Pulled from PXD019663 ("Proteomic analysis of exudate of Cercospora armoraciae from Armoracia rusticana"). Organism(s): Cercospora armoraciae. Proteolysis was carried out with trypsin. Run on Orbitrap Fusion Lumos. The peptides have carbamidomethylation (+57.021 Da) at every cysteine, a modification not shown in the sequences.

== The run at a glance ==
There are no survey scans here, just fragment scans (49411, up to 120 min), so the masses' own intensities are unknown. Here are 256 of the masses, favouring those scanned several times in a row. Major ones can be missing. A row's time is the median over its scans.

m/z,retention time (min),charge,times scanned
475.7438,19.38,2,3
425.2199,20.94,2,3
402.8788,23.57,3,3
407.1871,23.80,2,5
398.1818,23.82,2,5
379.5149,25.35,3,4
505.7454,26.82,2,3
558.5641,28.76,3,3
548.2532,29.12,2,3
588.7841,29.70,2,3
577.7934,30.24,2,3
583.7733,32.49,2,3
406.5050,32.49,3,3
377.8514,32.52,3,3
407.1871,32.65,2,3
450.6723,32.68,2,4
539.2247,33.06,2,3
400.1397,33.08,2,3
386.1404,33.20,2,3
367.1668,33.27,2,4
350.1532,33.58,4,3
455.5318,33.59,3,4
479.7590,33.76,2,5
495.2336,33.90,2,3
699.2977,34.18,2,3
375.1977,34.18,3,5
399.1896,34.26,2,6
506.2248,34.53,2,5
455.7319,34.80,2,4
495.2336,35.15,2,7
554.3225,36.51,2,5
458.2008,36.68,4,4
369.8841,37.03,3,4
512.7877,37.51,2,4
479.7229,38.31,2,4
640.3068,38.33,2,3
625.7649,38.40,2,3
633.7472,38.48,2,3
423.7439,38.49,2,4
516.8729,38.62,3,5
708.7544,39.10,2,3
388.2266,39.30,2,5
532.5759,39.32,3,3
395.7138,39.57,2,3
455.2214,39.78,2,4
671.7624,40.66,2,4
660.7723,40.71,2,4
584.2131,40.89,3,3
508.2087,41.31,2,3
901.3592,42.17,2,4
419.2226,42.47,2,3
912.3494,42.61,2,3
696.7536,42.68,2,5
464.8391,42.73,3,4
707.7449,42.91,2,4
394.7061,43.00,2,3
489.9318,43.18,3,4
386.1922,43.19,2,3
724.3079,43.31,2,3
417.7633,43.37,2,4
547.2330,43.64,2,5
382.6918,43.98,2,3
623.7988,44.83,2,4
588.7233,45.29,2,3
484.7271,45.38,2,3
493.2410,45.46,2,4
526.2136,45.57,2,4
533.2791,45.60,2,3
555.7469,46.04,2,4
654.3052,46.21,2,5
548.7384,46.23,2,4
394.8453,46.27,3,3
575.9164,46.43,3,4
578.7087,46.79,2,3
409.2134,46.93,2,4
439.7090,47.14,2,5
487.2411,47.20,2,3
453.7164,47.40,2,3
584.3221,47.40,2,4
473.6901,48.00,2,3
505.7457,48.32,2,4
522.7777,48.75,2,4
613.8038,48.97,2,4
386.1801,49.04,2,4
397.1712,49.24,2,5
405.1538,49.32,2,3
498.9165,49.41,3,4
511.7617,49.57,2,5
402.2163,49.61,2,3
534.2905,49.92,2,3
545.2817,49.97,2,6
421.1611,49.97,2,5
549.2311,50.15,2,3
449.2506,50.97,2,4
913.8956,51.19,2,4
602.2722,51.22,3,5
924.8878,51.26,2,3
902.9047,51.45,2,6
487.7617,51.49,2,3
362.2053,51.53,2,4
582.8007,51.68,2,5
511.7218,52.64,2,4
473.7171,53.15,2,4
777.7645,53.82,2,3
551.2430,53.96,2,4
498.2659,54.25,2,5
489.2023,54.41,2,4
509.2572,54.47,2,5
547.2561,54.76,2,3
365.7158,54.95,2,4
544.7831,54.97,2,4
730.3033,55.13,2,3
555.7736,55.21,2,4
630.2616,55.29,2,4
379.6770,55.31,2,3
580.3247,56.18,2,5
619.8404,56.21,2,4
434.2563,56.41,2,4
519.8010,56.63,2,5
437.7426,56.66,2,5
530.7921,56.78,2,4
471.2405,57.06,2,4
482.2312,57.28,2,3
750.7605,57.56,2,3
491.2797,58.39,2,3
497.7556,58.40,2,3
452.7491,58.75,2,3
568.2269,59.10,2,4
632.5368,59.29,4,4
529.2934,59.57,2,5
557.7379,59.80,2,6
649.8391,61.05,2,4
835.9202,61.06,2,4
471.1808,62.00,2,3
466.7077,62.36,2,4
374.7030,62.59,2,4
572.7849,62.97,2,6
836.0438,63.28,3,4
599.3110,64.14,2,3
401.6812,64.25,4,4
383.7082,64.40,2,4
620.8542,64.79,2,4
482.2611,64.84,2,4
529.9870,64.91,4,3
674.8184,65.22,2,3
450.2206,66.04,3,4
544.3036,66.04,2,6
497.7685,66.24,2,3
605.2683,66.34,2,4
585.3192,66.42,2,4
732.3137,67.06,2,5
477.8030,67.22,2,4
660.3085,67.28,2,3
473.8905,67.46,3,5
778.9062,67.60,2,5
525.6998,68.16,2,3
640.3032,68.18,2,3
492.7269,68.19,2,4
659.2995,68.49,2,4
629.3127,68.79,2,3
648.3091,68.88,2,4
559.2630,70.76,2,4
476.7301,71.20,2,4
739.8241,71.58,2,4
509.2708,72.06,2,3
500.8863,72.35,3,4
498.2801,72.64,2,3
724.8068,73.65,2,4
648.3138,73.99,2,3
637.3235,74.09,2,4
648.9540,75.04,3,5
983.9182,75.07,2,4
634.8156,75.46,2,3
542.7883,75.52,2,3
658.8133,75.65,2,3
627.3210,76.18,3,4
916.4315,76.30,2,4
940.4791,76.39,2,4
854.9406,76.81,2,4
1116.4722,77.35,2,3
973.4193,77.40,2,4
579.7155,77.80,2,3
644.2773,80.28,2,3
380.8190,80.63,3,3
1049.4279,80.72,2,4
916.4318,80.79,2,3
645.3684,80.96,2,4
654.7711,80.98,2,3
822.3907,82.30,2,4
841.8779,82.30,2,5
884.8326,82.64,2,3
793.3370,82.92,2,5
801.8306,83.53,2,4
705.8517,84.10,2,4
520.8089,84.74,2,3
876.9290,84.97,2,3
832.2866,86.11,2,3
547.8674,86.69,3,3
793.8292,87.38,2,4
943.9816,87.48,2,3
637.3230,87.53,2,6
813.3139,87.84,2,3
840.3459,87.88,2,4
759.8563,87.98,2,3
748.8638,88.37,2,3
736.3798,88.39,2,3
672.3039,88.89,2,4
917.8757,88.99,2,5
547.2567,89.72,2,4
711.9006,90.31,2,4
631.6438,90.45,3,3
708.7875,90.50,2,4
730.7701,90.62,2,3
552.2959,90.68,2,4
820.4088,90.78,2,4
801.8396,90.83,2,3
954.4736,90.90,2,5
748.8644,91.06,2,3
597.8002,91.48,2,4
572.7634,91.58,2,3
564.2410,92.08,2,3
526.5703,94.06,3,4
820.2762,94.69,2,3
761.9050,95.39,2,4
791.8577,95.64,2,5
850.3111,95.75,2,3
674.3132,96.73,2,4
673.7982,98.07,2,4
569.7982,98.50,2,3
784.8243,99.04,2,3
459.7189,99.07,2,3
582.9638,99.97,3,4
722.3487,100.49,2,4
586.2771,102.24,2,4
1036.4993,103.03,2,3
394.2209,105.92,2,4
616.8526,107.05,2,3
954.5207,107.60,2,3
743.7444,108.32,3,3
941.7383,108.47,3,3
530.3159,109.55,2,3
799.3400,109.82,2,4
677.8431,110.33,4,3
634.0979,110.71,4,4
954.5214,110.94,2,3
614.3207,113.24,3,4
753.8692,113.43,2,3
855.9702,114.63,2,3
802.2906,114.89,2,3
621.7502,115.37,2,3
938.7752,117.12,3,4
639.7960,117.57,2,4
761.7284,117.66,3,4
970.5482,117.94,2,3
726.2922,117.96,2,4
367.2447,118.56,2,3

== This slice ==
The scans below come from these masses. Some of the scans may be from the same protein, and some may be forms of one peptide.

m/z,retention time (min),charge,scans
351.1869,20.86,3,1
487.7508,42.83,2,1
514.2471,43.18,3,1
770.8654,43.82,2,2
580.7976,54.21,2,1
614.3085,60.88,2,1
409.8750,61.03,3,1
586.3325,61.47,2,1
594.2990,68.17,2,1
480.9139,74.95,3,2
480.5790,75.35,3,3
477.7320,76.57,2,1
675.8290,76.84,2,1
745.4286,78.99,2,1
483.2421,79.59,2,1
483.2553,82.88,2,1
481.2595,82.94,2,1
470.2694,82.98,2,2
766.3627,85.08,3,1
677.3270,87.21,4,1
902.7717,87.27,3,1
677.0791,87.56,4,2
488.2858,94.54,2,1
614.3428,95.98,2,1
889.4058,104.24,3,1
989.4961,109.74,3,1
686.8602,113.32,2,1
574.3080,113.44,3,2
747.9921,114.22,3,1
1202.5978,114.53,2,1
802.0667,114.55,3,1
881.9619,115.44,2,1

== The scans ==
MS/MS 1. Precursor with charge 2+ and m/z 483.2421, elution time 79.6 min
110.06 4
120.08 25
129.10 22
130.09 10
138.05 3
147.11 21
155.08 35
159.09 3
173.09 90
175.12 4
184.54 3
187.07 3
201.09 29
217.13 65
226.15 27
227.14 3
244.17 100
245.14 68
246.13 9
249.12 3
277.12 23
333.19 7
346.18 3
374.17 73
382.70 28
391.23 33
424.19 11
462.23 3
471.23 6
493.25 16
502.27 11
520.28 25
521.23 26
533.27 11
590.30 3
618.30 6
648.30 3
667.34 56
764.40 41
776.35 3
ID: AEPFEFPK via the M+1 peak (secure)
Source protein: DUF1996 domain-containing protein (CKM354_000867600, A0A9P3FFH4, Cercospora kikuchii)
Identified fragments:
110.06 4 unassigned
120.08 25 immonium F
129.10 22 unassigned
130.09 10 y1-NH3
138.05 3 unassigned
147.11 21 y1
155.08 35 unassigned
159.09 3 unassigned
173.09 90 a2
175.12 4 unassigned
184.54 3 unassigned
187.07 3 unassigned
201.09 29 b2
217.13 65 unassigned
226.15 27 y2-H2O
227.14 3 y2-NH3
244.17 100 y2
245.14 68 unassigned
246.13 9 unassigned
249.12 3 internal-FE-CO
277.12 23 internal-FE
333.19 7 unassigned
346.18 3 unassigned
374.17 73 internal-EPF
382.70 28 y6^2+
391.23 33 y3
424.19 11 internal-FEF
462.23 3 unassigned
471.23 6 unassigned
493.25 16 unassigned
502.27 11 y4-H2O
520.28 25 y4
521.23 26 unassigned
533.27 11 unassigned
590.30 3 unassigned
618.30 6 unassigned
648.30 3 unassigned
667.34 56 y5
764.40 41 y6
776.35 3 unassigned

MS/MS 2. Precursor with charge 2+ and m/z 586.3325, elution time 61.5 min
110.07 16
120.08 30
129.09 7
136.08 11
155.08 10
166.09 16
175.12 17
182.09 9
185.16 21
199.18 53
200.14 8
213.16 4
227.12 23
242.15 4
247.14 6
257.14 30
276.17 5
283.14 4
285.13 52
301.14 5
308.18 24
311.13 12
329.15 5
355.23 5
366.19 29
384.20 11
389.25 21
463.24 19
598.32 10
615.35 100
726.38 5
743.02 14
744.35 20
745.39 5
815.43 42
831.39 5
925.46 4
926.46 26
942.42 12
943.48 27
ID: LIQAEPEITR via the M+2 peak (secure)
Source protein: Dihydroxyacetone kinase (CKM354_001002600, A0A9P3FGW6, Cercospora kikuchii)
Identified fragments:
110.07 16 unassigned
120.08 30 unassigned
129.09 7 unassigned
136.08 11 unassigned
155.08 10 unassigned
166.09 16 unassigned
175.12 17 y1
182.09 9 unassigned
185.16 21 unassigned
199.18 53 unassigned
200.14 8 unassigned
213.16 4 unassigned
227.12 23 unassigned
242.15 4 internal-IQ
247.14 6 unassigned
257.14 30 unassigned
276.17 5 y2
283.14 4 unassigned
285.13 52 unassigned
301.14 5 unassigned
308.18 24 y5^2+
311.13 12 internal-QAE-H2O
329.15 5 internal-QAE
355.23 5 b3
366.19 29 unassigned
384.20 11 unassigned
389.25 21 y3
463.24 19 y8-H2O^2+
598.32 10 y5-NH3
615.35 100 y5
726.38 5 y6-H2O
743.02 14 unassigned
744.35 20 unassigned
745.39 5 unassigned
815.43 42 y7
831.39 5 unassigned
925.46 4 unassigned
926.46 26 y8-NH3
942.42 12 unassigned
943.48 27 y8

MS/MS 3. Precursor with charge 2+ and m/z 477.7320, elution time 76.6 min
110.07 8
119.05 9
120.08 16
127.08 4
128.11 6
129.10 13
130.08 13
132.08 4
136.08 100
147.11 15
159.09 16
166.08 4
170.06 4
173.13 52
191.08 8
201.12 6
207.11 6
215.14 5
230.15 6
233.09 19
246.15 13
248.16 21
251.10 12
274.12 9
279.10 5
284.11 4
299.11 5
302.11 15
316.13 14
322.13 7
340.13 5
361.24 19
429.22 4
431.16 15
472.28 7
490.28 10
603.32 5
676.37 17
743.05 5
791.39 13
ID: YDWELTK (secure)
Source protein: Catalase-peroxidase (katG, A0A9P3FMY1, Cercospora kikuchii)
Identified fragments:
110.07 8 unassigned
119.05 9 unassigned
120.08 16 unassigned
127.08 4 unassigned
128.11 6 unassigned
129.10 13 y1-H2O
130.08 13 unassigned
132.08 4 unassigned
136.08 100 immonium Y
147.11 15 y1
159.09 16 immonium W
166.08 4 unassigned
170.06 4 unassigned
173.13 52 unassigned
191.08 8 unassigned
201.12 6 unassigned
207.11 6 unassigned
215.14 5 internal-LT
230.15 6 y2-H2O
233.09 19 unassigned
246.15 13 unassigned
248.16 21 y2
251.10 12 a2
274.12 9 internal-DW-CO
279.10 5 b2
284.11 4 unassigned
299.11 5 unassigned
302.11 15 internal-DW
316.13 14 internal-WE
322.13 7 unassigned
340.13 5 unassigned
361.24 19 y3
429.22 4 unassigned
431.16 15 internal-DWE
472.28 7 y4-H2O
490.28 10 y4
603.32 5 unassigned
676.37 17 y5
743.05 5 unassigned
791.39 13 y6

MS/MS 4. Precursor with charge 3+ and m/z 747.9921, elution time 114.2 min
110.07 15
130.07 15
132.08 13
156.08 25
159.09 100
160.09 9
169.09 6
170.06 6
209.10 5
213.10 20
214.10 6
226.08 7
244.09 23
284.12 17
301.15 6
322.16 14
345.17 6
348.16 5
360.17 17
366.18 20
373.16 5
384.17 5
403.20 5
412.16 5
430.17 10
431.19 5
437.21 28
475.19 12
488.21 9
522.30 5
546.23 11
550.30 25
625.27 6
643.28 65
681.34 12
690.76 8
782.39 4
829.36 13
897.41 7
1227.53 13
ID: DLHALMTDSQDWWPADFGH (secure)
Source protein: Catalase-peroxidase (katG, A0A9P3FMY1, Cercospora kikuchii)
Identified fragments:
110.07 15 immonium H
130.07 15 unassigned
132.08 13 unassigned
156.08 25 y1
159.09 100 immonium W
160.09 9 unassigned
169.09 6 unassigned
170.06 6 unassigned
209.10 5 unassigned
213.10 20 y2
214.10 6 unassigned
226.08 7 unassigned
244.09 23 internal-QD
284.12 17 internal-PAD
301.15 6 unassigned
322.16 14 unassigned
345.17 6 internal-WW-CO
348.16 5 unassigned
360.17 17 y3
366.18 20 b3
373.16 5 internal-WW
384.17 5 unassigned
403.20 5 unassigned
412.16 5 unassigned
430.17 10 internal-QDW
431.19 5 internal-PADF
437.21 28 b4
475.19 12 y4
488.21 9 internal-PADFG
522.30 5 a5
546.23 11 y5
550.30 25 b5
625.27 6 y6-H2O
643.28 65 y6
681.34 12 b6
690.76 8 unassigned
782.39 4 b7
829.36 13 y7
897.41 7 b8
1227.53 13 b11

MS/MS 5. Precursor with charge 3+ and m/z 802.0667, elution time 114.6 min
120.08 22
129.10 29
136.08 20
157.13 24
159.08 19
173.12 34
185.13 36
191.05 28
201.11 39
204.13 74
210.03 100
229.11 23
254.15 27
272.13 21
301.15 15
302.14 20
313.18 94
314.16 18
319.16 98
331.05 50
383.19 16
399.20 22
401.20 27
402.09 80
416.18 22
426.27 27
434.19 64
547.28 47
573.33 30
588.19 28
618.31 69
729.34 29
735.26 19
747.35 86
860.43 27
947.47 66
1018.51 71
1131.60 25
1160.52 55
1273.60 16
ID: LAQLFDENNDLLASIEALDN(+0.98)GK (secure)
Source protein: Aldehyde dehydrogenase (CKM354_000781400, A0A9P3CKY1, Cercospora kikuchii)
Identified fragments:
120.08 22 immonium F
129.10 29 y1-H2O
136.08 20 unassigned
157.13 24 unassigned
159.08 19 unassigned
173.12 34 unassigned
185.13 36 b2
191.05 28 unassigned
201.11 39 unassigned
204.13 74 y2
210.03 100 unassigned
229.11 23 unassigned
254.15 27 unassigned
272.13 21 unassigned
301.15 15 y6-NH3^2+
302.14 20 unassigned
313.18 94 b3
314.16 18 unassigned
319.16 98 y3
331.05 50 unassigned
383.19 16 unassigned
399.20 22 unassigned
401.20 27 unassigned
402.09 80 unassigned
416.18 22 y4-H2O
426.27 27 b4
434.19 64 y4
547.28 47 y5
573.33 30 unassigned
588.19 28 unassigned
618.31 69 y6
729.34 29 y7-H2O
735.26 19 unassigned
747.35 86 y7
860.43 27 y8
947.47 66 y9
1018.51 71 y10
1131.60 25 y11
1160.52 55 b10
1273.60 16 b11

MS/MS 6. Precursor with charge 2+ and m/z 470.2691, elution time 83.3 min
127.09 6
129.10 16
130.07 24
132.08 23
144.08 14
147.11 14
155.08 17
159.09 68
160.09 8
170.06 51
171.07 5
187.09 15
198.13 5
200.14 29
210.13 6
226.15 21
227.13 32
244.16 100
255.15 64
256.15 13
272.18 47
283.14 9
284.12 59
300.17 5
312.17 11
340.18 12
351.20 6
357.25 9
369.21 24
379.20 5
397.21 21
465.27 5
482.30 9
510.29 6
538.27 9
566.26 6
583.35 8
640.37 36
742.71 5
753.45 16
ID: WLGPEIPK (secure)
Source protein: Catalase-peroxidase (katG, A0A9P3FMY1, Cercospora kikuchii)
Identified fragments:
127.09 6 unassigned
129.10 16 y1-H2O
130.07 24 unassigned
132.08 23 unassigned
144.08 14 unassigned
147.11 14 y1
155.08 17 unassigned
159.09 68 immonium W
160.09 8 unassigned
170.06 51 unassigned
171.07 5 unassigned
187.09 15 unassigned
198.13 5 unassigned
200.14 29 unassigned
210.13 6 unassigned
226.15 21 y2-H2O
227.13 32 unassigned
244.16 100 y2
255.15 64 unassigned
256.15 13 unassigned
272.18 47 a2
283.14 9 unassigned
284.12 59 internal-GPE
300.17 5 b2
312.17 11 unassigned
340.18 12 unassigned
351.20 6 unassigned
357.25 9 y3
369.21 24 unassigned
379.20 5 unassigned
397.21 21 internal-LGPE
465.27 5 unassigned
482.30 9 unassigned
510.29 6 unassigned
538.27 9 unassigned
566.26 6 unassigned
583.35 8 y5
640.37 36 y6
742.71 5 unassigned
753.45 16 y7

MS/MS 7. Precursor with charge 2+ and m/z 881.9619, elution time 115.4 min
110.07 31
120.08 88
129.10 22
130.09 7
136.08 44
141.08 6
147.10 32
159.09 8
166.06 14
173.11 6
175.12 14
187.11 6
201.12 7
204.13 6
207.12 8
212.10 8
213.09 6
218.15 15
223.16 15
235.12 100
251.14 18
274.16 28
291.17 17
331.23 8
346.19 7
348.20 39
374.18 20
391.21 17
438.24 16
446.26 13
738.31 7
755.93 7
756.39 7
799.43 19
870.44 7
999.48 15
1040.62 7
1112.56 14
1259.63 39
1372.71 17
ID: (+43.01)-LPHIFLENFYDLAK (favoured)
Source protein: DUF1996 domain-containing protein (CKM354_000867600, A0A9P3FFH4, Cercospora kikuchii), if the peptide is right
Identified fragments:
110.07 31 immonium H
120.08 88 immonium F
129.10 22 a1
130.09 7 y1-NH3
136.08 44 immonium Y
141.08 6 unassigned
147.10 32 unassigned
159.09 8 unassigned
166.06 14 unassigned
173.11 6 unassigned
175.12 14 unassigned
187.11 6 unassigned
201.12 7 y2-NH3
204.13 6 unassigned
207.12 8 internal-PH-CO
212.10 8 unassigned
213.09 6 unassigned
218.15 15 y2
223.16 15 unassigned
235.12 100 internal-PH
251.14 18 unassigned
274.16 28 unassigned
291.17 17 unassigned
331.23 8 y3
346.19 7 unassigned
348.20 39 internal-PHI
374.18 20 unassigned
391.21 17 b3
438.24 16 unassigned
446.26 13 y4
738.31 7 unassigned
755.93 7 unassigned
756.39 7 y6
799.43 19 unassigned
870.44 7 y7
999.48 15 y8
1040.62 7 unassigned
1112.56 14 y9
1259.63 39 y10
1372.71 17 y11

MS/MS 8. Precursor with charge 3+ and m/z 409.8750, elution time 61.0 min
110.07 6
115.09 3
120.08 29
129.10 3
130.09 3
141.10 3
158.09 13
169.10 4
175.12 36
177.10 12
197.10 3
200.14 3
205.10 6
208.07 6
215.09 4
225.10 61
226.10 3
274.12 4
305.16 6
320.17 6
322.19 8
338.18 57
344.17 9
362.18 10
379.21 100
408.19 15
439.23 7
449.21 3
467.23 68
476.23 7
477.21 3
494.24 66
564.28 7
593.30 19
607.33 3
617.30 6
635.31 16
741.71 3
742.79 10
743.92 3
ID: SHLEPAVDGFR (secure)
Source protein: Catalase-peroxidase (katG, A0A9P3FMY1, Cercospora kikuchii)
Identified fragments:
110.07 6 immonium H
115.09 3 unassigned
120.08 29 immonium F
129.10 3 unassigned
130.09 3 unassigned
141.10 3 internal-PA-CO
158.09 13 y1-NH3
169.10 4 internal-PA
175.12 36 y1
177.10 12 internal-GF-CO
197.10 3 a2
200.14 3 unassigned
205.10 6 internal-GF
208.07 6 unassigned
215.09 4 unassigned
225.10 61 unassigned
226.10 3 unassigned
274.12 4 unassigned
305.16 6 y2-NH3
320.17 6 b3-H2O
322.19 8 y2
338.18 57 b3
344.17 9 unassigned
362.18 10 y3-NH3
379.21 100 y3
408.19 15 unassigned
439.23 7 a4
449.21 3 b4-H2O
467.23 68 b4
476.23 7 y4-H2O
477.21 3 y4-NH3
494.24 66 y4
564.28 7 b5
593.30 19 y5
607.33 3 unassigned
617.30 6 b6-H2O
635.31 16 b6
741.71 3 unassigned
742.79 10 unassigned
743.92 3 unassigned

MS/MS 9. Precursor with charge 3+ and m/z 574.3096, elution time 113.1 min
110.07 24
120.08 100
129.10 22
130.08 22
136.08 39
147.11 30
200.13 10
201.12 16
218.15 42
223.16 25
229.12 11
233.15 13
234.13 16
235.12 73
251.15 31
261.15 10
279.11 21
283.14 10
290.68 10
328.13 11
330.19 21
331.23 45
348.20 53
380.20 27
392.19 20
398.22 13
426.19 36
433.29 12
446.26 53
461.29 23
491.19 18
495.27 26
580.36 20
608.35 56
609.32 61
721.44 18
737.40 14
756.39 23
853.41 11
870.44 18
ID: LPHIFLENFYDLAK via the M+1 peak (secure)
Source protein: DUF1996 domain-containing protein (CKM354_000867600, A0A9P3FFH4, Cercospora kikuchii)
Identified fragments:
110.07 24 immonium H
120.08 100 immonium F
129.10 22 y1-H2O
130.08 22 unassigned
136.08 39 immonium Y
147.11 30 y1
200.13 10 unassigned
201.12 16 y2-NH3
218.15 42 y2
223.16 25 internal-HI-CO
229.12 11 internal-DL
233.15 13 unassigned
234.13 16 unassigned
235.12 73 internal-PH
251.15 31 internal-HI
261.15 10 unassigned
279.11 21 unassigned
283.14 10 unassigned
290.68 10 unassigned
328.13 11 unassigned
330.19 21 b3-H2O
331.23 45 y3
348.20 53 b3
380.20 27 unassigned
392.19 20 unassigned
398.22 13 internal-HIF
426.19 36 unassigned
433.29 12 a4
446.26 53 y4
461.29 23 b4
491.19 18 unassigned
495.27 26 internal-PHIF
580.36 20 a5
608.35 56 b5
609.32 61 y5
721.44 18 b6
737.40 14 internal-PHIFLE
756.39 23 y6
853.41 11 y7-NH3
870.44 18 y7

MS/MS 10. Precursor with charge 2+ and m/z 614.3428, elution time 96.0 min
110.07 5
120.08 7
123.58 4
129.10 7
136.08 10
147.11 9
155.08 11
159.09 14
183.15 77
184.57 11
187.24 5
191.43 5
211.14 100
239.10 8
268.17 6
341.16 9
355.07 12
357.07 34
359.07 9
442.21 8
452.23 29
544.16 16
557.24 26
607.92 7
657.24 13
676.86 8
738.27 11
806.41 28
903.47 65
ID: LPIPGWTDTVK via the M+1 peak (favoured)
Source protein: 40S ribosomal protein S19 (CKM354_000571100, A0A9P3CL34, Cercospora kikuchii), if the peptide is right
Identified fragments:
110.07 5 unassigned
120.08 7 unassigned
123.58 4 unassigned
129.10 7 y1-H2O
136.08 10 unassigned
147.11 9 y1
155.08 11 internal-PG
159.09 14 immonium W
183.15 77 a2
184.57 11 unassigned
187.24 5 unassigned
191.43 5 unassigned
211.14 100 b2
239.10 8 unassigned
268.17 6 internal-IPG
341.16 9 internal-PGW
355.07 12 unassigned
357.07 34 unassigned
359.07 9 unassigned
442.21 8 internal-PGWT
452.23 29 y8^2+
544.16 16 unassigned
557.24 26 internal-PGWTD
607.92 7 unassigned
657.24 13 unassigned
676.86 8 unassigned
738.27 11 unassigned
806.41 28 y7
903.47 65 y8

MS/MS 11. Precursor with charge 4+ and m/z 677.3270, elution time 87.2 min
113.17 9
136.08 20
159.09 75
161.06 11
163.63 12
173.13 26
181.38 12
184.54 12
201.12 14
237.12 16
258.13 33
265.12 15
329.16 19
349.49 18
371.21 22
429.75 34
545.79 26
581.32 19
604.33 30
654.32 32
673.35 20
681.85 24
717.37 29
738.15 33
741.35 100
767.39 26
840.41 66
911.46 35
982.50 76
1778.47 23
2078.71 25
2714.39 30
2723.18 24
ID: ISAHVHQIFGASNAASDMTYESLQK via the M+1 peak (probable)
Source protein: DUF1996 domain-containing protein (CKM354_000867600, A0A9P3FFH4, Cercospora kikuchii)
Identified fragments:
113.17 9 unassigned
136.08 20 immonium Y
159.09 75 unassigned
161.06 11 unassigned
163.63 12 unassigned
173.13 26 a2
181.38 12 unassigned
184.54 12 unassigned
201.12 14 b2
237.12 16 unassigned
258.13 33 unassigned
265.12 15 unassigned
329.16 19 unassigned
349.49 18 unassigned
371.21 22 unassigned
429.75 34 unassigned
545.79 26 b10^2+
581.32 19 b11^2+
604.33 30 y5
654.32 32 unassigned
673.35 20 unassigned
681.85 24 b13^2+
717.37 29 b14^2+
738.15 33 unassigned
741.35 100 unassigned
767.39 26 y6
840.41 66 unassigned
911.46 35 unassigned
982.50 76 unassigned
1778.47 23 unassigned
2078.71 25 unassigned
2714.39 30 unassigned
2723.18 24 unassigned

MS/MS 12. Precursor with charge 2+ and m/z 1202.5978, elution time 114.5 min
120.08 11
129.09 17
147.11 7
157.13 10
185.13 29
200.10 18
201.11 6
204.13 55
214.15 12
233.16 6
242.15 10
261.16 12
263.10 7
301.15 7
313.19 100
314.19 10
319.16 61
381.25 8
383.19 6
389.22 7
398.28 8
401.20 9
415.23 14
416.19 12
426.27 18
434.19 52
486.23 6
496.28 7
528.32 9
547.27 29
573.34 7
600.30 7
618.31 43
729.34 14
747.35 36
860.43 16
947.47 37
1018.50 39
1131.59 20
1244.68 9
The same neutral mass as scan 5, at another charge and at about the same time. Recurring here: that scan's y4, y5, y6, y7, y8, y9, y10 and y11.
ID: LAQLFDENNDLLASIEALDN(+0.98)GK (secure)
Source protein: Aldehyde dehydrogenase (CKM354_000781400, A0A9P3CKY1, Cercospora kikuchii)
Identified fragments:
120.08 11 immonium F
129.09 17 unassigned
147.11 7 y1
157.13 10 a2
185.13 29 b2
200.10 18 internal-AQ
201.11 6 unassigned
204.13 55 y2
214.15 12 unassigned
233.16 6 internal-LF-CO
242.15 10 internal-QL
261.16 12 internal-LF
263.10 7 internal-FD
301.15 7 y3-H2O
313.19 100 b3
314.19 10 unassigned
319.16 61 y3
381.25 8 unassigned
383.19 6 unassigned
389.22 7 internal-QLF
398.28 8 a4
401.20 9 internal-ASIE
415.23 14 unassigned
416.19 12 unassigned
426.27 18 b4
434.19 52 y4
486.23 6 unassigned
496.28 7 unassigned
528.32 9 unassigned
547.27 29 y5
573.34 7 b5
600.30 7 y6-H2O
618.31 43 y6
729.34 14 y7-H2O
747.35 36 y7
860.43 16 y8
947.47 37 y9
1018.50 39 y10
1131.59 20 y11
1244.68 9 y12

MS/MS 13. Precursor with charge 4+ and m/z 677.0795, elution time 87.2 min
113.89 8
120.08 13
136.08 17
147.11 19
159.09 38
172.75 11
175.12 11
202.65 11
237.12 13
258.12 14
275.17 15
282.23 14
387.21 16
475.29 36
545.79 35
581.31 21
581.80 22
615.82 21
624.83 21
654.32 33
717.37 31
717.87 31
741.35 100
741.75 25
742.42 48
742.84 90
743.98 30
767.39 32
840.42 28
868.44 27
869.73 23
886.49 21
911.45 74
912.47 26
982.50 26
ID: ISAHVHQIFGASNAASDMTYESLQK (probable)
Source protein: DUF1996 domain-containing protein (CKM354_000867600, A0A9P3FFH4, Cercospora kikuchii)
Identified fragments:
113.89 8 unassigned
120.08 13 immonium F
136.08 17 immonium Y
147.11 19 y1
159.09 38 unassigned
172.75 11 unassigned
175.12 11 unassigned
202.65 11 unassigned
237.12 13 unassigned
258.12 14 unassigned
275.17 15 y2
282.23 14 unassigned
387.21 16 b7^2+
475.29 36 y4
545.79 35 b10^2+
581.31 21 b11^2+
581.80 22 unassigned
615.82 21 b12-H2O^2+
624.83 21 b12^2+
654.32 33 unassigned
717.37 31 b14^2+
717.87 31 b14^2+ M+1
741.35 100 unassigned
741.75 25 unassigned
742.42 48 unassigned
742.84 90 unassigned
743.98 30 unassigned
767.39 32 y6
840.42 28 unassigned
868.44 27 y7
869.73 23 unassigned
886.49 21 b8
911.45 74 unassigned
912.47 26 unassigned
982.50 26 unassigned

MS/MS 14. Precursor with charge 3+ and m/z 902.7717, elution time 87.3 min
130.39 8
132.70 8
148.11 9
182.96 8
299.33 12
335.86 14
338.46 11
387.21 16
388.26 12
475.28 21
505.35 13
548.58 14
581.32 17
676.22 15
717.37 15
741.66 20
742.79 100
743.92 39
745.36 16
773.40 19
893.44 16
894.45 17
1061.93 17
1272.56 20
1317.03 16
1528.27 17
ID: ISAHVHQIFGASNAASDMTYESLQK via the M+1 peak (uncertain)
Source protein: DUF1996 domain-containing protein (CKM354_000867600, A0A9P3FFH4, Cercospora kikuchii), if the peptide is right
Identified fragments:
130.39 8 unassigned
132.70 8 unassigned
148.11 9 unassigned
182.96 8 unassigned
299.33 12 unassigned
335.86 14 unassigned
338.46 11 unassigned
387.21 16 b7^2+
388.26 12 y3
475.28 21 y4
505.35 13 unassigned
548.58 14 unassigned
581.32 17 b11^2+
676.22 15 unassigned
717.37 15 b14^2+
741.66 20 unassigned
742.79 100 unassigned
743.92 39 unassigned
745.36 16 unassigned
773.40 19 b7
893.44 16 unassigned
894.45 17 unassigned
1061.93 17 unassigned
1272.56 20 y11
1317.03 16 unassigned
1528.27 17 unassigned

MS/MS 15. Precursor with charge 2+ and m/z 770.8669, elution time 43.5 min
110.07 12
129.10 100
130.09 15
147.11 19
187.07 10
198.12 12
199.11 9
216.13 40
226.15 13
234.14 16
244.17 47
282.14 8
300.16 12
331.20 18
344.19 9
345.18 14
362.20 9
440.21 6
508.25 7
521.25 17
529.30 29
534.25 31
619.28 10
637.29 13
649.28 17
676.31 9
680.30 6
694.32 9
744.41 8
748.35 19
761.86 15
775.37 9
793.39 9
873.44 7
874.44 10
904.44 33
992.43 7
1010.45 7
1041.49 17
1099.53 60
ID: EGLAQ(+0.98)HGVVDGDQSK (probable)
Source protein: Catalase-peroxidase (katG, A0A9P3FMY1, Cercospora kikuchii)
Identified fragments:
110.07 12 immonium H
129.10 100 y1-H2O
130.09 15 unassigned
147.11 19 y1
187.07 10 b2
198.12 12 unassigned
199.11 9 unassigned
216.13 40 unassigned
226.15 13 unassigned
234.14 16 y2
244.17 47 unassigned
282.14 8 b3-H2O
300.16 12 b3
331.20 18 unassigned
344.19 9 y3-H2O
345.18 14 y3-NH3
362.20 9 y3
440.21 6 unassigned
508.25 7 unassigned
521.25 17 y10^2+
529.30 29 unassigned
534.25 31 y5
619.28 10 b6-H2O
637.29 13 b6
649.28 17 y6
676.31 9 b7-H2O
680.30 6 unassigned
694.32 9 b7
744.41 8 unassigned
748.35 19 y7
761.86 15 precursor-H2O^2+
775.37 9 b8-H2O
793.39 9 b8
873.44 7 unassigned
874.44 10 b9-H2O
904.44 33 y9
992.43 7 unassigned
1010.45 7 unassigned
1041.49 17 y10
1099.53 60 unassigned

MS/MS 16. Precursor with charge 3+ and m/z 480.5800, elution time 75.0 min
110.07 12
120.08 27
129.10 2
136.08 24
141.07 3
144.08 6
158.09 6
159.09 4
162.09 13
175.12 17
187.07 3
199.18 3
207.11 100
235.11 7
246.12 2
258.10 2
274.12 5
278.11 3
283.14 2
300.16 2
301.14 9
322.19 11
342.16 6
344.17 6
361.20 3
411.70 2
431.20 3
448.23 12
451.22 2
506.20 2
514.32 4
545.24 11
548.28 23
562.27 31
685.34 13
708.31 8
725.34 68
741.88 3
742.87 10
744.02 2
ID: ADLIFGHHPEFR via the M+1 peak (secure)
Source protein: Catalase-peroxidase (katG, A0A9P3FMY1, Cercospora kikuchii)
Identified fragments:
110.07 12 immonium H
120.08 27 immonium F
129.10 2 unassigned
136.08 24 unassigned
141.07 3 unassigned
144.08 6 unassigned
158.09 6 y1-NH3
159.09 4 unassigned
162.09 13 unassigned
175.12 17 y1
187.07 3 b2
199.18 3 unassigned
207.11 100 unassigned
235.11 7 unassigned
246.12 2 unassigned
258.10 2 unassigned
274.12 5 unassigned
278.11 3 unassigned
283.14 2 unassigned
300.16 2 b3
301.14 9 unassigned
322.19 11 y2
342.16 6 internal-FGH
344.17 6 unassigned
361.20 3 unassigned
411.70 2 y6^2+
431.20 3 unassigned
448.23 12 unassigned
451.22 2 unassigned
506.20 2 unassigned
514.32 4 unassigned
545.24 11 unassigned
548.28 23 y4
562.27 31 unassigned
685.34 13 y5
708.31 8 unassigned
725.34 68 unassigned
741.88 3 unassigned
742.87 10 unassigned
744.02 2 unassigned

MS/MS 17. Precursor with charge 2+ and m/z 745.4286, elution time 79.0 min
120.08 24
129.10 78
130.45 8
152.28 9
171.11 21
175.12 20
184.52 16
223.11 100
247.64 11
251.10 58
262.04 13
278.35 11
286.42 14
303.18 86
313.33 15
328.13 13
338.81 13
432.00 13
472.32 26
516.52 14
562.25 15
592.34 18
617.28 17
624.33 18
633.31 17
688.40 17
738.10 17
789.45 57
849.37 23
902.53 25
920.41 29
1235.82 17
ID: LKPTM(+15.99)LTTDLALR via the M+1 peak (secure)
Source protein: Catalase-peroxidase (katG, A0A9P3FMY1, Cercospora kikuchii)
Identified fragments:
120.08 24 unassigned
129.10 78 unassigned
130.45 8 unassigned
152.28 9 unassigned
171.11 21 unassigned
175.12 20 y1
184.52 16 unassigned
223.11 100 unassigned
247.64 11 unassigned
251.10 58 unassigned
262.04 13 unassigned
278.35 11 unassigned
286.42 14 unassigned
303.18 86 unassigned
313.33 15 unassigned
328.13 13 unassigned
338.81 13 unassigned
432.00 13 unassigned
472.32 26 y4
516.52 14 unassigned
562.25 15 unassigned
592.34 18 unassigned
617.28 17 unassigned
624.33 18 y11^2+
633.31 17 unassigned
688.40 17 y6
738.10 17 unassigned
789.45 57 y7
849.37 23 unassigned
902.53 25 y8
920.41 29 unassigned
1235.82 17 unassigned

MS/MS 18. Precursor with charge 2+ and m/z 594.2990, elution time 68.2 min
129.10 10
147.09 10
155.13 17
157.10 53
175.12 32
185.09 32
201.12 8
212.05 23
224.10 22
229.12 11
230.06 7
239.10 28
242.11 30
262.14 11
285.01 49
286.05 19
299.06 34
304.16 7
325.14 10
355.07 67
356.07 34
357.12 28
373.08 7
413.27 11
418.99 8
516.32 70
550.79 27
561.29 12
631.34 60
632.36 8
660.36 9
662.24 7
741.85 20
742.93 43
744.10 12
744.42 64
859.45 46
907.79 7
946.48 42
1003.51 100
ID: SPGSDIDLVER (secure)
Source protein: DUF1996 domain-containing protein (CKM354_000867600, A0A9P3FFH4, Cercospora kikuchii)
Identified fragments:
129.10 10 unassigned
147.09 10 unassigned
155.13 17 unassigned
157.10 53 a2
175.12 32 y1
185.09 32 b2
201.12 8 internal-DI-CO
212.05 23 unassigned
224.10 22 b3-H2O
229.12 11 internal-DI
230.06 7 unassigned
239.10 28 unassigned
242.11 30 unassigned
262.14 11 unassigned
285.01 49 unassigned
286.05 19 unassigned
299.06 34 unassigned
304.16 7 y2
325.14 10 unassigned
355.07 67 unassigned
356.07 34 unassigned
357.12 28 unassigned
373.08 7 unassigned
413.27 11 unassigned
418.99 8 unassigned
516.32 70 y4
550.79 27 y10^2+
561.29 12 unassigned
631.34 60 y5
632.36 8 unassigned
660.36 9 unassigned
662.24 7 unassigned
741.85 20 unassigned
742.93 43 unassigned
744.10 12 unassigned
744.42 64 y6
859.45 46 y7
907.79 7 unassigned
946.48 42 y8
1003.51 100 y9

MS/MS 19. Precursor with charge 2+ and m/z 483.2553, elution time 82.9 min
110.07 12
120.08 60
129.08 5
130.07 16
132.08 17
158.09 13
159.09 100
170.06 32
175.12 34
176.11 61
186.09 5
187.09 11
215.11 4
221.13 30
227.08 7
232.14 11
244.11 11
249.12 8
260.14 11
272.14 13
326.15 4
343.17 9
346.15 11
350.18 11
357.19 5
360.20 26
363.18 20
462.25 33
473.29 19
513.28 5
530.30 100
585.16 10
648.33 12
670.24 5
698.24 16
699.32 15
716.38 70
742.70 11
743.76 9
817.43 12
ID: FTWGIANR via the M+1 peak (secure)
Source protein: Glutamine synthetase (CKM354_000584500, A0A9P3FH72, Cercospora kikuchii)
Identified fragments:
110.07 12 unassigned
120.08 60 immonium F
129.08 5 unassigned
130.07 16 unassigned
132.08 17 unassigned
158.09 13 y1-NH3
159.09 100 immonium W
170.06 32 unassigned
175.12 34 y1
176.11 61 unassigned
186.09 5 unassigned
187.09 11 unassigned
215.11 4 unassigned
221.13 30 a2
227.08 7 unassigned
232.14 11 unassigned
244.11 11 internal-WG
249.12 8 b2
260.14 11 unassigned
272.14 13 y2-NH3
326.15 4 unassigned
343.17 9 y3-NH3
346.15 11 unassigned
350.18 11 y6-NH3^2+
357.19 5 internal-WGI
360.20 26 y3
363.18 20 unassigned
462.25 33 unassigned
473.29 19 y4
513.28 5 y5-NH3
530.30 100 y5
585.16 10 unassigned
648.33 12 unassigned
670.24 5 unassigned
698.24 16 unassigned
699.32 15 unassigned
716.38 70 y6
742.70 11 unassigned
743.76 9 unassigned
817.43 12 y7

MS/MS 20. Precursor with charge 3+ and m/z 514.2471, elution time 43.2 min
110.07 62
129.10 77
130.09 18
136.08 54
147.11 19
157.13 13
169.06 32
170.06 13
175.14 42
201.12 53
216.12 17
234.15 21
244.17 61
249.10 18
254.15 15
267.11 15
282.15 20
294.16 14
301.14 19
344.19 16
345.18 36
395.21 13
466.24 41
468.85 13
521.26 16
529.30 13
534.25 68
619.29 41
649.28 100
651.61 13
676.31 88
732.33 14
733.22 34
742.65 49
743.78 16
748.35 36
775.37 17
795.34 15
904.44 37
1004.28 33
The same neutral mass as scan 15, at another charge and at about the same time. Shared peaks include that scan's y1, y2, y5, y6, y7, y9 and y10^2+.
ID: EGLAQ(+0.98)HGVVDGDQSK (probable)
Source protein: Catalase-peroxidase (katG, A0A9P3FMY1, Cercospora kikuchii)
Identified fragments:
110.07 62 immonium H
129.10 77 y1-H2O
130.09 18 y1-NH3
136.08 54 unassigned
147.11 19 y1
157.13 13 unassigned
169.06 32 b2-H2O
170.06 13 unassigned
175.14 42 unassigned
201.12 53 unassigned
216.12 17 unassigned
234.15 21 y2
244.17 61 unassigned
249.10 18 unassigned
254.15 15 unassigned
267.11 15 internal-Q(+0.98)H
282.15 20 b3-H2O
294.16 14 internal-HGV
301.14 19 unassigned
344.19 16 y3-H2O
345.18 36 y3-NH3
395.21 13 unassigned
466.24 41 unassigned
468.85 13 unassigned
521.26 16 y10^2+
529.30 13 unassigned
534.25 68 y5
619.29 41 b6-H2O
649.28 100 y6
651.61 13 unassigned
676.31 88 b7-H2O
732.33 14 unassigned
733.22 34 unassigned
742.65 49 unassigned
743.78 16 unassigned
748.35 36 y7
775.37 17 b8-H2O
795.34 15 unassigned
904.44 37 y9
1004.28 33 unassigned

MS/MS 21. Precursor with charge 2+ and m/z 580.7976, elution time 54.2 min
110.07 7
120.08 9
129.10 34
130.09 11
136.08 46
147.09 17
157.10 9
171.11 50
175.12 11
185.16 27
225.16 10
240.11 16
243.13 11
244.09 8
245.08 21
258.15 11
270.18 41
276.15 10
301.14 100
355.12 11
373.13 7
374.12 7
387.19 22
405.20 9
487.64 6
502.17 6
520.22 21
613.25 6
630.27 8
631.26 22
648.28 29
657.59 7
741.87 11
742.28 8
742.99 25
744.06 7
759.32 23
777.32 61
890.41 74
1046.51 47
ID: IGVLEQDEEK via the M+1 peak (secure)
Source protein: 40S ribosomal protein S19 (CKM354_000571100, A0A9P3CL34, Cercospora kikuchii)
Identified fragments:
110.07 7 unassigned
120.08 9 unassigned
129.10 34 y1-H2O
130.09 11 y1-NH3
136.08 46 unassigned
147.09 17 unassigned
157.10 9 internal-GV
171.11 50 b2
175.12 11 unassigned
185.16 27 unassigned
225.16 10 unassigned
240.11 16 unassigned
243.13 11 internal-LE
244.09 8 internal-QD
245.08 21 internal-DE
258.15 11 y2-H2O
270.18 41 b3
276.15 10 y2
301.14 100 unassigned
355.12 11 internal-EQD-H2O
373.13 7 internal-EQD
374.12 7 internal-DEE
387.19 22 y3-H2O
405.20 9 y3
487.64 6 unassigned
502.17 6 unassigned
520.22 21 y4
613.25 6 unassigned
630.27 8 y5-H2O
631.26 22 y5-NH3
648.28 29 y5
657.59 7 unassigned
741.87 11 unassigned
742.28 8 unassigned
742.99 25 unassigned
744.06 7 unassigned
759.32 23 y6-H2O
777.32 61 y6
890.41 74 y7
1046.51 47 unassigned

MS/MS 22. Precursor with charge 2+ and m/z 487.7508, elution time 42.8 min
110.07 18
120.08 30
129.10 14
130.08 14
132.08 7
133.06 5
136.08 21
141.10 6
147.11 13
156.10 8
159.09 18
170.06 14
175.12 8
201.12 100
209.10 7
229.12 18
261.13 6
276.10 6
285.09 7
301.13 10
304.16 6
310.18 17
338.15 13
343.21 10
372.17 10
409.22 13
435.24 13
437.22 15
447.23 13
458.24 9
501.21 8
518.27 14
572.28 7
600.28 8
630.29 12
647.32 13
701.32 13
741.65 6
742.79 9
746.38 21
ID: DIVEAHYK (secure)
Source protein: Glutamine synthetase (CKM354_000584500, A0A9P3FH72, Cercospora kikuchii)
Identified fragments:
110.07 18 immonium H
120.08 30 unassigned
129.10 14 unassigned
130.08 14 unassigned
132.08 7 unassigned
133.06 5 unassigned
136.08 21 immonium Y
141.10 6 unassigned
147.11 13 y1
156.10 8 unassigned
159.09 18 unassigned
170.06 14 unassigned
175.12 8 unassigned
201.12 100 a2
209.10 7 internal-AH
229.12 18 b2
261.13 6 unassigned
276.10 6 unassigned
285.09 7 unassigned
301.13 10 internal-HY
304.16 6 unassigned
310.18 17 y2
338.15 13 internal-EAH
343.21 10 unassigned
372.17 10 internal-AHY
409.22 13 unassigned
435.24 13 unassigned
437.22 15 internal-VEAH
447.23 13 y3
458.24 9 unassigned
501.21 8 internal-EAHY
518.27 14 y4
572.28 7 unassigned
600.28 8 unassigned
630.29 12 y5-NH3
647.32 13 y5
701.32 13 unassigned
741.65 6 unassigned
742.79 9 unassigned
746.38 21 y6

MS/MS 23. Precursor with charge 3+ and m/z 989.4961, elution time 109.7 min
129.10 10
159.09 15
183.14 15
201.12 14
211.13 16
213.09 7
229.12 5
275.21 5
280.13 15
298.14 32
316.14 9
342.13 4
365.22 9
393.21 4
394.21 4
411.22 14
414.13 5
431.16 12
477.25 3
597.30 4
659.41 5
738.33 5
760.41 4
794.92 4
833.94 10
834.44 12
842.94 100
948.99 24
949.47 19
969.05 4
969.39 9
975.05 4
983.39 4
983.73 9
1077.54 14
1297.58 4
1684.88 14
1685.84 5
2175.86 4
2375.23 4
ID: EVSIWEDPIPDPPAQTISESDAEALKK via the M+1 peak (probable)
Source protein: Catalase-peroxidase (katG, A0A9P3FMY1, Cercospora kikuchii)
Identified fragments:
129.10 10 y1-H2O
159.09 15 immonium W
183.14 15 unassigned
201.12 14 a2
211.13 16 unassigned
213.09 7 internal-DP
229.12 5 b2
275.21 5 y2
280.13 15 unassigned
298.14 32 b3-H2O
316.14 9 b3
342.13 4 internal-EDP
365.22 9 unassigned
393.21 4 unassigned
394.21 4 internal-PPAQ
411.22 14 b4-H2O
414.13 5 unassigned
431.16 12 internal-WED
477.25 3 unassigned
597.30 4 b5-H2O
659.41 5 y6
738.33 5 unassigned
760.41 4 unassigned
794.92 4 unassigned
833.94 10 y16-H2O^2+
834.44 12 y16-NH3^2+
842.94 100 y16^2+
948.99 24 y18^2+
949.47 19 unassigned
969.05 4 unassigned
969.39 9 unassigned
975.05 4 unassigned
983.39 4 unassigned
983.73 9 unassigned
1077.54 14 y10
1297.58 4 unassigned
1684.88 14 y16
1685.84 5 unassigned
2175.86 4 unassigned
2375.23 4 unassigned

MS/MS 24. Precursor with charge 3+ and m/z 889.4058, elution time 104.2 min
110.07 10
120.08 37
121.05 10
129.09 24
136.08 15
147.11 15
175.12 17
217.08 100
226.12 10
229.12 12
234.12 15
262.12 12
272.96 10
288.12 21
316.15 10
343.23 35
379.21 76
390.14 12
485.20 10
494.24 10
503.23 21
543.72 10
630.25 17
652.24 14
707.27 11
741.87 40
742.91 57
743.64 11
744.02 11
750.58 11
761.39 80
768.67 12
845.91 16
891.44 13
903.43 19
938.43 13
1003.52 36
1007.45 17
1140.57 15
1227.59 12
ID: TDASQEQTDVESFSHLEPAVDGFR via the M+1 peak (probable)
Source protein: Catalase-peroxidase (katG, A0A9P3FMY1, Cercospora kikuchii)
Identified fragments:
110.07 10 immonium H
120.08 37 immonium F
121.05 10 unassigned
129.09 24 unassigned
136.08 15 unassigned
147.11 15 unassigned
175.12 17 y1
217.08 100 b2
226.12 10 unassigned
229.12 12 internal-VE
234.12 15 unassigned
262.12 12 unassigned
272.96 10 unassigned
288.12 21 b3
316.15 10 internal-TDV
343.23 35 unassigned
379.21 76 y3
390.14 12 unassigned
485.20 10 b5-H2O
494.24 10 y4
503.23 21 unassigned
543.72 10 unassigned
630.25 17 unassigned
652.24 14 unassigned
707.27 11 unassigned
741.87 40 unassigned
742.91 57 unassigned
743.64 11 unassigned
744.02 11 unassigned
750.58 11 unassigned
761.39 80 y7
768.67 12 unassigned
845.91 16 unassigned
891.44 13 unassigned
903.43 19 unassigned
938.43 13 unassigned
1003.52 36 y9
1007.45 17 unassigned
1140.57 15 y10
1227.59 12 y11

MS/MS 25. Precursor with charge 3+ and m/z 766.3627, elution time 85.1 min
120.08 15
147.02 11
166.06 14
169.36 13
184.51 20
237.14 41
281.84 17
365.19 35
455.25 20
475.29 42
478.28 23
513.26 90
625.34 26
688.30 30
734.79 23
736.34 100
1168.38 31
Compared with scan 13, this peptide measures about 408.22 Da lighter. Shared peaks include that scan's y4. Shifted by that mass, divided by the ion's charge: scan 13's b8 to 478.28 (b4 here), b14^2+ to 513.26 (b10^2+ here).
ID: VHQIFGASNAASDMTYESLQK (probable)
Source protein: DUF1996 domain-containing protein (CKM354_000867600, A0A9P3FFH4, Cercospora kikuchii)
Identified fragments:
120.08 15 immonium F
147.02 11 unassigned
166.06 14 unassigned
169.36 13 unassigned
184.51 20 unassigned
237.14 41 b2
281.84 17 unassigned
365.19 35 b3
455.25 20 unassigned
475.29 42 y4
478.28 23 b4
513.26 90 b10^2+
625.34 26 b5
688.30 30 unassigned
734.79 23 unassigned
736.34 100 unassigned
1168.38 31 unassigned

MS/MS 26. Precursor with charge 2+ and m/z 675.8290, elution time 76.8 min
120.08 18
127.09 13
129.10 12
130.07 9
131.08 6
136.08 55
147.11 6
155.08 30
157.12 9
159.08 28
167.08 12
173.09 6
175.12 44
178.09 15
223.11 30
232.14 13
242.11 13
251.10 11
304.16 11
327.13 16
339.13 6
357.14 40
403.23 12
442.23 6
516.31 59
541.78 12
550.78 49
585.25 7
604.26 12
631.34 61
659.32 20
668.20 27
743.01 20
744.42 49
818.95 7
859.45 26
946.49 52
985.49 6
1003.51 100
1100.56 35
Compared with scan 18, the neutral mass is about 163.06 Da heavier. Recurring here: scan 18's y2, y4, y5, y6, y7, y8, y9 and y10^2+.
ID: YSPGSDIDLVER (secure)
Source protein: DUF1996 domain-containing protein (CKM354_000867600, A0A9P3FFH4, Cercospora kikuchii)
Identified fragments:
120.08 18 unassigned
127.09 13 internal-PG-CO
129.10 12 unassigned
130.07 9 unassigned
131.08 6 unassigned
136.08 55 immonium Y
147.11 6 unassigned
155.08 30 internal-PG
157.12 9 unassigned
159.08 28 unassigned
167.08 12 unassigned
173.09 6 unassigned
175.12 44 y1
178.09 15 unassigned
223.11 30 a2
232.14 13 unassigned
242.11 13 internal-SPG
251.10 11 b2
304.16 11 y2
327.13 16 unassigned
339.13 6 unassigned
357.14 40 internal-PGSD
403.23 12 y3
442.23 6 unassigned
516.31 59 y4
541.78 12 y10-H2O^2+
550.78 49 y10^2+
585.25 7 internal-PGSDID
604.26 12 unassigned
631.34 61 y5
659.32 20 unassigned
668.20 27 unassigned
743.01 20 unassigned
744.42 49 y6
818.95 7 unassigned
859.45 26 y7
946.49 52 y8
985.49 6 y9-H2O
1003.51 100 y9
1100.56 35 y10

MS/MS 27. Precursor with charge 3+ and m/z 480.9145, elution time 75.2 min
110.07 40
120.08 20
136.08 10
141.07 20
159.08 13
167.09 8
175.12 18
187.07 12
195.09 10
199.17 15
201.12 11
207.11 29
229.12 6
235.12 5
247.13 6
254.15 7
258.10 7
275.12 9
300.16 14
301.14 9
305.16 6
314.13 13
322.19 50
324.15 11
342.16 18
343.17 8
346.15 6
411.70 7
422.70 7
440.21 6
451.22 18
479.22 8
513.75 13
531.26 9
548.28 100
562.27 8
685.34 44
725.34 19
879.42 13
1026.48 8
ID: ADLIFGHHPEFR via the M+2 peak (secure)
Source protein: Catalase-peroxidase (katG, A0A9P3FMY1, Cercospora kikuchii)
Identified fragments:
110.07 40 immonium H
120.08 20 immonium F
136.08 10 unassigned
141.07 20 unassigned
159.08 13 a2
167.09 8 internal-GH-CO
175.12 18 y1
187.07 12 b2
195.09 10 internal-GH
199.17 15 unassigned
201.12 11 internal-DL-CO
207.11 29 unassigned
229.12 6 internal-DL
235.12 5 internal-HP
247.13 6 internal-HH-CO
254.15 7 unassigned
258.10 7 unassigned
275.12 9 internal-HH
300.16 14 b3
301.14 9 unassigned
305.16 6 y2-NH3
314.13 13 unassigned
322.19 50 y2
324.15 11 unassigned
342.16 18 internal-FGH
343.17 8 y5^2+
346.15 6 unassigned
411.70 7 y6^2+
422.70 7 unassigned
440.21 6 y7^2+
451.22 18 y3
479.22 8 internal-FGHH
513.75 13 y8^2+
531.26 9 y4-NH3
548.28 100 y4
562.27 8 unassigned
685.34 44 y5
725.34 19 unassigned
879.42 13 y7
1026.48 8 y8

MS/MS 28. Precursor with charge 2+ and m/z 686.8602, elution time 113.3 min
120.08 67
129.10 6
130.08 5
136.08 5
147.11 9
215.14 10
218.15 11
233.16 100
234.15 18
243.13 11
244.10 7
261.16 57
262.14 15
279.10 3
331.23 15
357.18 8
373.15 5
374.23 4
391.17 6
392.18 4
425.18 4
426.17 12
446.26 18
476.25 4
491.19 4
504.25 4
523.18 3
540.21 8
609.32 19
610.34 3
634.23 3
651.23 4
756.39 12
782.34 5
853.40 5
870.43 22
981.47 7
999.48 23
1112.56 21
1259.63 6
ID: IFLENFYDLAK (secure)
Source protein: DUF1996 domain-containing protein (CKM354_000867600, A0A9P3FFH4, Cercospora kikuchii)
Identified fragments:
120.08 67 immonium F
129.10 6 y1-H2O
130.08 5 unassigned
136.08 5 immonium Y
147.11 9 y1
215.14 10 internal-LE-CO
218.15 11 y2
233.16 100 a2
234.15 18 unassigned
243.13 11 internal-LE
244.10 7 unassigned
261.16 57 b2
262.14 15 unassigned
279.10 3 unassigned
331.23 15 y3
357.18 8 internal-LEN
373.15 5 unassigned
374.23 4 unassigned
391.17 6 unassigned
392.18 4 internal-YDL
425.18 4 internal-NFY
426.17 12 internal-FYD
446.26 18 y4
476.25 4 unassigned
491.19 4 unassigned
504.25 4 internal-FLEN
523.18 3 unassigned
540.21 8 internal-NFYD
609.32 19 y5
610.34 3 unassigned
634.23 3 unassigned
651.23 4 unassigned
756.39 12 y6
782.34 5 unassigned
853.40 5 y7-NH3
870.43 22 y7
981.47 7 y8-H2O
999.48 23 y8
1112.56 21 y9
1259.63 6 y10

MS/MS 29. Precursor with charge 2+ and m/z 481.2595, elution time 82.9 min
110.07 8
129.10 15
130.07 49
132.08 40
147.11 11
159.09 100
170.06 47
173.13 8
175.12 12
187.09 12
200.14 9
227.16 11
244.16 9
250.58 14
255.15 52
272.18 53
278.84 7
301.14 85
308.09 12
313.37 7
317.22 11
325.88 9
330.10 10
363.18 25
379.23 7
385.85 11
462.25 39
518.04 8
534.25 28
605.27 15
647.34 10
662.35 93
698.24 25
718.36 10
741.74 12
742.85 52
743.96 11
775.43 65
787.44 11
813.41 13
Relative to scan 6, the neutral mass is about 21.98 Da heavier. Recurring here: scan 6's y1 and y2. Shifted by that mass: that scan's y6 to 662.35, y7 to 775.43.
ID: WLGPEIPK + a sodium ion in place of a proton (+21.982 Da) (site open) (probable)
Source protein: Catalase-peroxidase (katG, A0A9P3FMY1, Cercospora kikuchii)
Identified fragments:
110.07 8 unassigned
129.10 15 y1-H2O
130.07 49 unassigned
132.08 40 unassigned
147.11 11 y1
159.09 100 immonium W
170.06 47 unassigned
173.13 8 unassigned
175.12 12 unassigned
187.09 12 unassigned
200.14 9 unassigned
227.16 11 unassigned
244.16 9 y2
250.58 14 unassigned
255.15 52 unassigned
272.18 53 a2
278.84 7 unassigned
301.14 85 unassigned
308.09 12 unassigned
313.37 7 unassigned
317.22 11 unassigned
325.88 9 unassigned
330.10 10 unassigned
363.18 25 unassigned
379.23 7 unassigned
385.85 11 unassigned
462.25 39 unassigned
518.04 8 unassigned
534.25 28 unassigned
605.27 15 b5
647.34 10 unassigned
662.35 93 y6
698.24 25 unassigned
718.36 10 b6
741.74 12 unassigned
742.85 52 unassigned
743.96 11 unassigned
775.43 65 y7
787.44 11 unassigned
813.41 13 unassigned

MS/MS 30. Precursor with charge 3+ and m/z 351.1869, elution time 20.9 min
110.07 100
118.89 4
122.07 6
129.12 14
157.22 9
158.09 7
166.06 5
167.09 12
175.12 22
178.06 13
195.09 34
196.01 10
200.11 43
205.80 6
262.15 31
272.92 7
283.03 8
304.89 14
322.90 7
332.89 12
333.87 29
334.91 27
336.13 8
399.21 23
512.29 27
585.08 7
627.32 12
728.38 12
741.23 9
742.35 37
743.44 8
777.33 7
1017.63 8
ID: KGHTDIHSR via the M+1 peak (secure)
Source protein: Catalase-peroxidase (katG, A0A9P3FMY1, Cercospora kikuchii)
Identified fragments:
110.07 100 immonium H
118.89 4 unassigned
122.07 6 unassigned
129.12 14 unassigned
157.22 9 unassigned
158.09 7 y1-NH3
166.06 5 unassigned
167.09 12 internal-GH-CO
175.12 22 y1
178.06 13 unassigned
195.09 34 internal-GH
196.01 10 unassigned
200.11 43 y3^2+
205.80 6 unassigned
262.15 31 y2
272.92 7 unassigned
283.03 8 unassigned
304.89 14 unassigned
322.90 7 unassigned
332.89 12 unassigned
333.87 29 unassigned
334.91 27 unassigned
336.13 8 unassigned
399.21 23 y3
512.29 27 y4
585.08 7 unassigned
627.32 12 y5
728.38 12 y6
741.23 9 unassigned
742.35 37 unassigned
743.44 8 unassigned
777.33 7 unassigned
1017.63 8 unassigned

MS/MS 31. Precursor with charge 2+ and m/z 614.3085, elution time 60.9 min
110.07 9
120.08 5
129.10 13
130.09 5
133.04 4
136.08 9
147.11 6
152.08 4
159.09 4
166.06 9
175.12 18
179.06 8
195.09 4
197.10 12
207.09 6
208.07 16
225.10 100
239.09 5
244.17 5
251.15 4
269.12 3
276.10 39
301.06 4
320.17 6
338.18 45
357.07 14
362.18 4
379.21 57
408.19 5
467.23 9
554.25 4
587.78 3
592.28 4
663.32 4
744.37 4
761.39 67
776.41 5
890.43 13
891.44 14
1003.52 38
Same neutral mass as scan 8, at another charge and at about the same time. Shared peaks include scan 8's b3, b4, y1 and y3.
ID: SHLEPAVDGFR (secure)
Source protein: Catalase-peroxidase (katG, A0A9P3FMY1, Cercospora kikuchii)
Identified fragments:
110.07 9 immonium H
120.08 5 immonium F
129.10 13 unassigned
130.09 5 unassigned
133.04 4 unassigned
136.08 9 unassigned
147.11 6 unassigned
152.08 4 unassigned
159.09 4 unassigned
166.06 9 unassigned
175.12 18 y1
179.06 8 unassigned
195.09 4 unassigned
197.10 12 a2
207.09 6 b2-H2O
208.07 16 unassigned
225.10 100 b2
239.09 5 unassigned
244.17 5 unassigned
251.15 4 internal-HL
269.12 3 unassigned
276.10 39 unassigned
301.06 4 unassigned
320.17 6 b3-H2O
338.18 45 b3
357.07 14 unassigned
362.18 4 y3-NH3
379.21 57 y3
408.19 5 unassigned
467.23 9 b4
554.25 4 unassigned
587.78 3 unassigned
592.28 4 unassigned
663.32 4 unassigned
744.37 4 y7-NH3
761.39 67 y7
776.41 5 unassigned
890.43 13 y8
891.44 14 y8 M+1
1003.52 38 y9

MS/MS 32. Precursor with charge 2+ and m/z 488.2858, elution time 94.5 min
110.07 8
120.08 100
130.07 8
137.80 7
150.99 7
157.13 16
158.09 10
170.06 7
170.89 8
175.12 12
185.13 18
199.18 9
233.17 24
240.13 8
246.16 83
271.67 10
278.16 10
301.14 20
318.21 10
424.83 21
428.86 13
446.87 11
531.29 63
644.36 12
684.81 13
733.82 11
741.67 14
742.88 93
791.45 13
ID: IAFLGIDAR (secure)
Source protein: PhoD-like phosphatase domain-containing protein (CKM354_000337900, A0A9P3FAH6, Cercospora kikuchii)
Identified fragments:
110.07 8 unassigned
120.08 100 immonium F
130.07 8 unassigned
137.80 7 unassigned
150.99 7 unassigned
157.13 16 a2
158.09 10 y1-NH3
170.06 7 unassigned
170.89 8 unassigned
175.12 12 y1
185.13 18 b2
199.18 9 unassigned
233.17 24 unassigned
240.13 8 unassigned
246.16 83 y2
271.67 10 unassigned
278.16 10 unassigned
301.14 20 unassigned
318.21 10 unassigned
424.83 21 unassigned
428.86 13 unassigned
446.87 11 unassigned
531.29 63 y5
644.36 12 y6
684.81 13 unassigned
733.82 11 unassigned
741.67 14 unassigned
742.88 93 unassigned
791.45 13 y7

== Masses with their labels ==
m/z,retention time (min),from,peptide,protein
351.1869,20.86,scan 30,KGHTDIHSR via the M+1 peak,katG
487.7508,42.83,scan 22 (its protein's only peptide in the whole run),DIVEAHYK,Glutamine synthetase (A0A9P3FH72) (rests on one peptide)
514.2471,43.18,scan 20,EGLAQ(+0.98)HGVVDGDQSK,katG
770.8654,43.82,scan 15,EGLAQ(+0.98)HGVVDGDQSK,katG
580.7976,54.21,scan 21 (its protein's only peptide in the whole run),IGVLEQDEEK via the M+1 peak,40S ribosomal protein S19 (A0A9P3CL34) (rests on one peptide)
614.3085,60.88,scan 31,SHLEPAVDGFR,katG
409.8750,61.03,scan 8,SHLEPAVDGFR,katG
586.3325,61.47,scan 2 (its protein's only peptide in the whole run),LIQAEPEITR via the M+2 peak,Dihydroxyacetone kinase (A0A9P3FGW6) (rests on one peptide)
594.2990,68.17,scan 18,SPGSDIDLVER,DUF1996 domain-containing protein (A0A9P3FFH4)
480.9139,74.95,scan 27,ADLIFGHHPEFR via the M+2 peak,katG
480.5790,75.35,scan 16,ADLIFGHHPEFR via the M+1 peak,katG
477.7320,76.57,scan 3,YDWELTK,katG
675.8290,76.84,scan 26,YSPGSDIDLVER,DUF1996 domain-containing protein (A0A9P3FFH4)
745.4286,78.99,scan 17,LKPTM(+15.99)LTTDLALR via the M+1 peak,katG
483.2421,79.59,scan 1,AEPFEFPK via the M+1 peak,DUF1996 domain-containing protein (A0A9P3FFH4)
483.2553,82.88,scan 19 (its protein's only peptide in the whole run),FTWGIANR via the M+1 peak,Glutamine synthetase (A0A9P3FH72) (rests on one peptide)
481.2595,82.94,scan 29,"WLGPEIPK, carrying a sodium ion in place of a proton (+21.982 Da) at an undetermined site",katG
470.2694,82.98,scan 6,WLGPEIPK,katG
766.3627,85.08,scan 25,VHQIFGASNAASDMTYESLQK,DUF1996 domain-containing protein (A0A9P3FFH4)
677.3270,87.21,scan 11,ISAHVHQIFGASNAASDMTYESLQK via the M+1 peak,DUF1996 domain-containing protein (A0A9P3FFH4)
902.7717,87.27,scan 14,ISAHVHQIFGASNAASDMTYESLQK via the M+1 peak (uncertain),"DUF1996 domain-containing protein (A0A9P3FFH4), if the peptide is right"
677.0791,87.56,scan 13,ISAHVHQIFGASNAASDMTYESLQK,DUF1996 domain-containing protein (A0A9P3FFH4)
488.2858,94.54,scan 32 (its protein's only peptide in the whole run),IAFLGIDAR,PhoD-like phosphatase domain-containing protein (A0A9P3FAH6) (rests on one peptide)
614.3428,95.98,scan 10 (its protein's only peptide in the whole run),LPIPGWTDTVK via the M+1 peak (uncertain),"40S ribosomal protein S19 (A0A9P3CL34), if the peptide is right (rests on one peptide)"
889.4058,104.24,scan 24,TDASQEQTDVESFSHLEPAVDGFR via the M+1 peak,katG
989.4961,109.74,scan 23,EVSIWEDPIPDPPAQTISESDAEALKK via the M+1 peak,katG
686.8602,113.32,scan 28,IFLENFYDLAK,DUF1996 domain-containing protein (A0A9P3FFH4)
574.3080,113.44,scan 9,LPHIFLENFYDLAK via the M+1 peak,DUF1996 domain-containing protein (A0A9P3FFH4)
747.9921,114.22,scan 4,DLHALMTDSQDWWPADFGH,katG
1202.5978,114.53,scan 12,LAQLFDENNDLLASIEALDN(+0.98)GK,Aldehyde dehydrogenase (A0A9P3CKY1)
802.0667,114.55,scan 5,LAQLFDENNDLLASIEALDN(+0.98)GK,Aldehyde dehydrogenase (A0A9P3CKY1)
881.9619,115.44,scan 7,(+43.01)-LPHIFLENFYDLAK (uncertain),"DUF1996 domain-containing protein (A0A9P3FFH4), if the peptide is right"

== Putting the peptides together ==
- Scans 1, 9, 11, 13, 18, 25, 26 and 28: 7 peptides of DUF1996 domain-containing protein (CKM354_000867600, A0A9P3FFH4, Cercospora kikuchii). These scans cover residues 24-35, 45-69, 128-135 and 234-247 of its 458 residues. Scans 7 and 14 may belong here too.
- Scans 3, 4, 6, 8, 15, 16, 17, 20, 23, 24, 27, 29, 30 and 31: 10 peptides of Catalase-peroxidase (katG, A0A9P3FMY1, Cercospora kikuchii). These scans cover residues 62-80, 200-223, 348-354, 381-393, 434-468, 568-591 and 689-700 of its 745 residues.
- Scans 19 and 22: 2 peptides of Glutamine synthetase (CKM354_000584500, A0A9P3FH72, Cercospora kikuchii). These scans cover residues 173-180 and 307-314 of its 383 residues.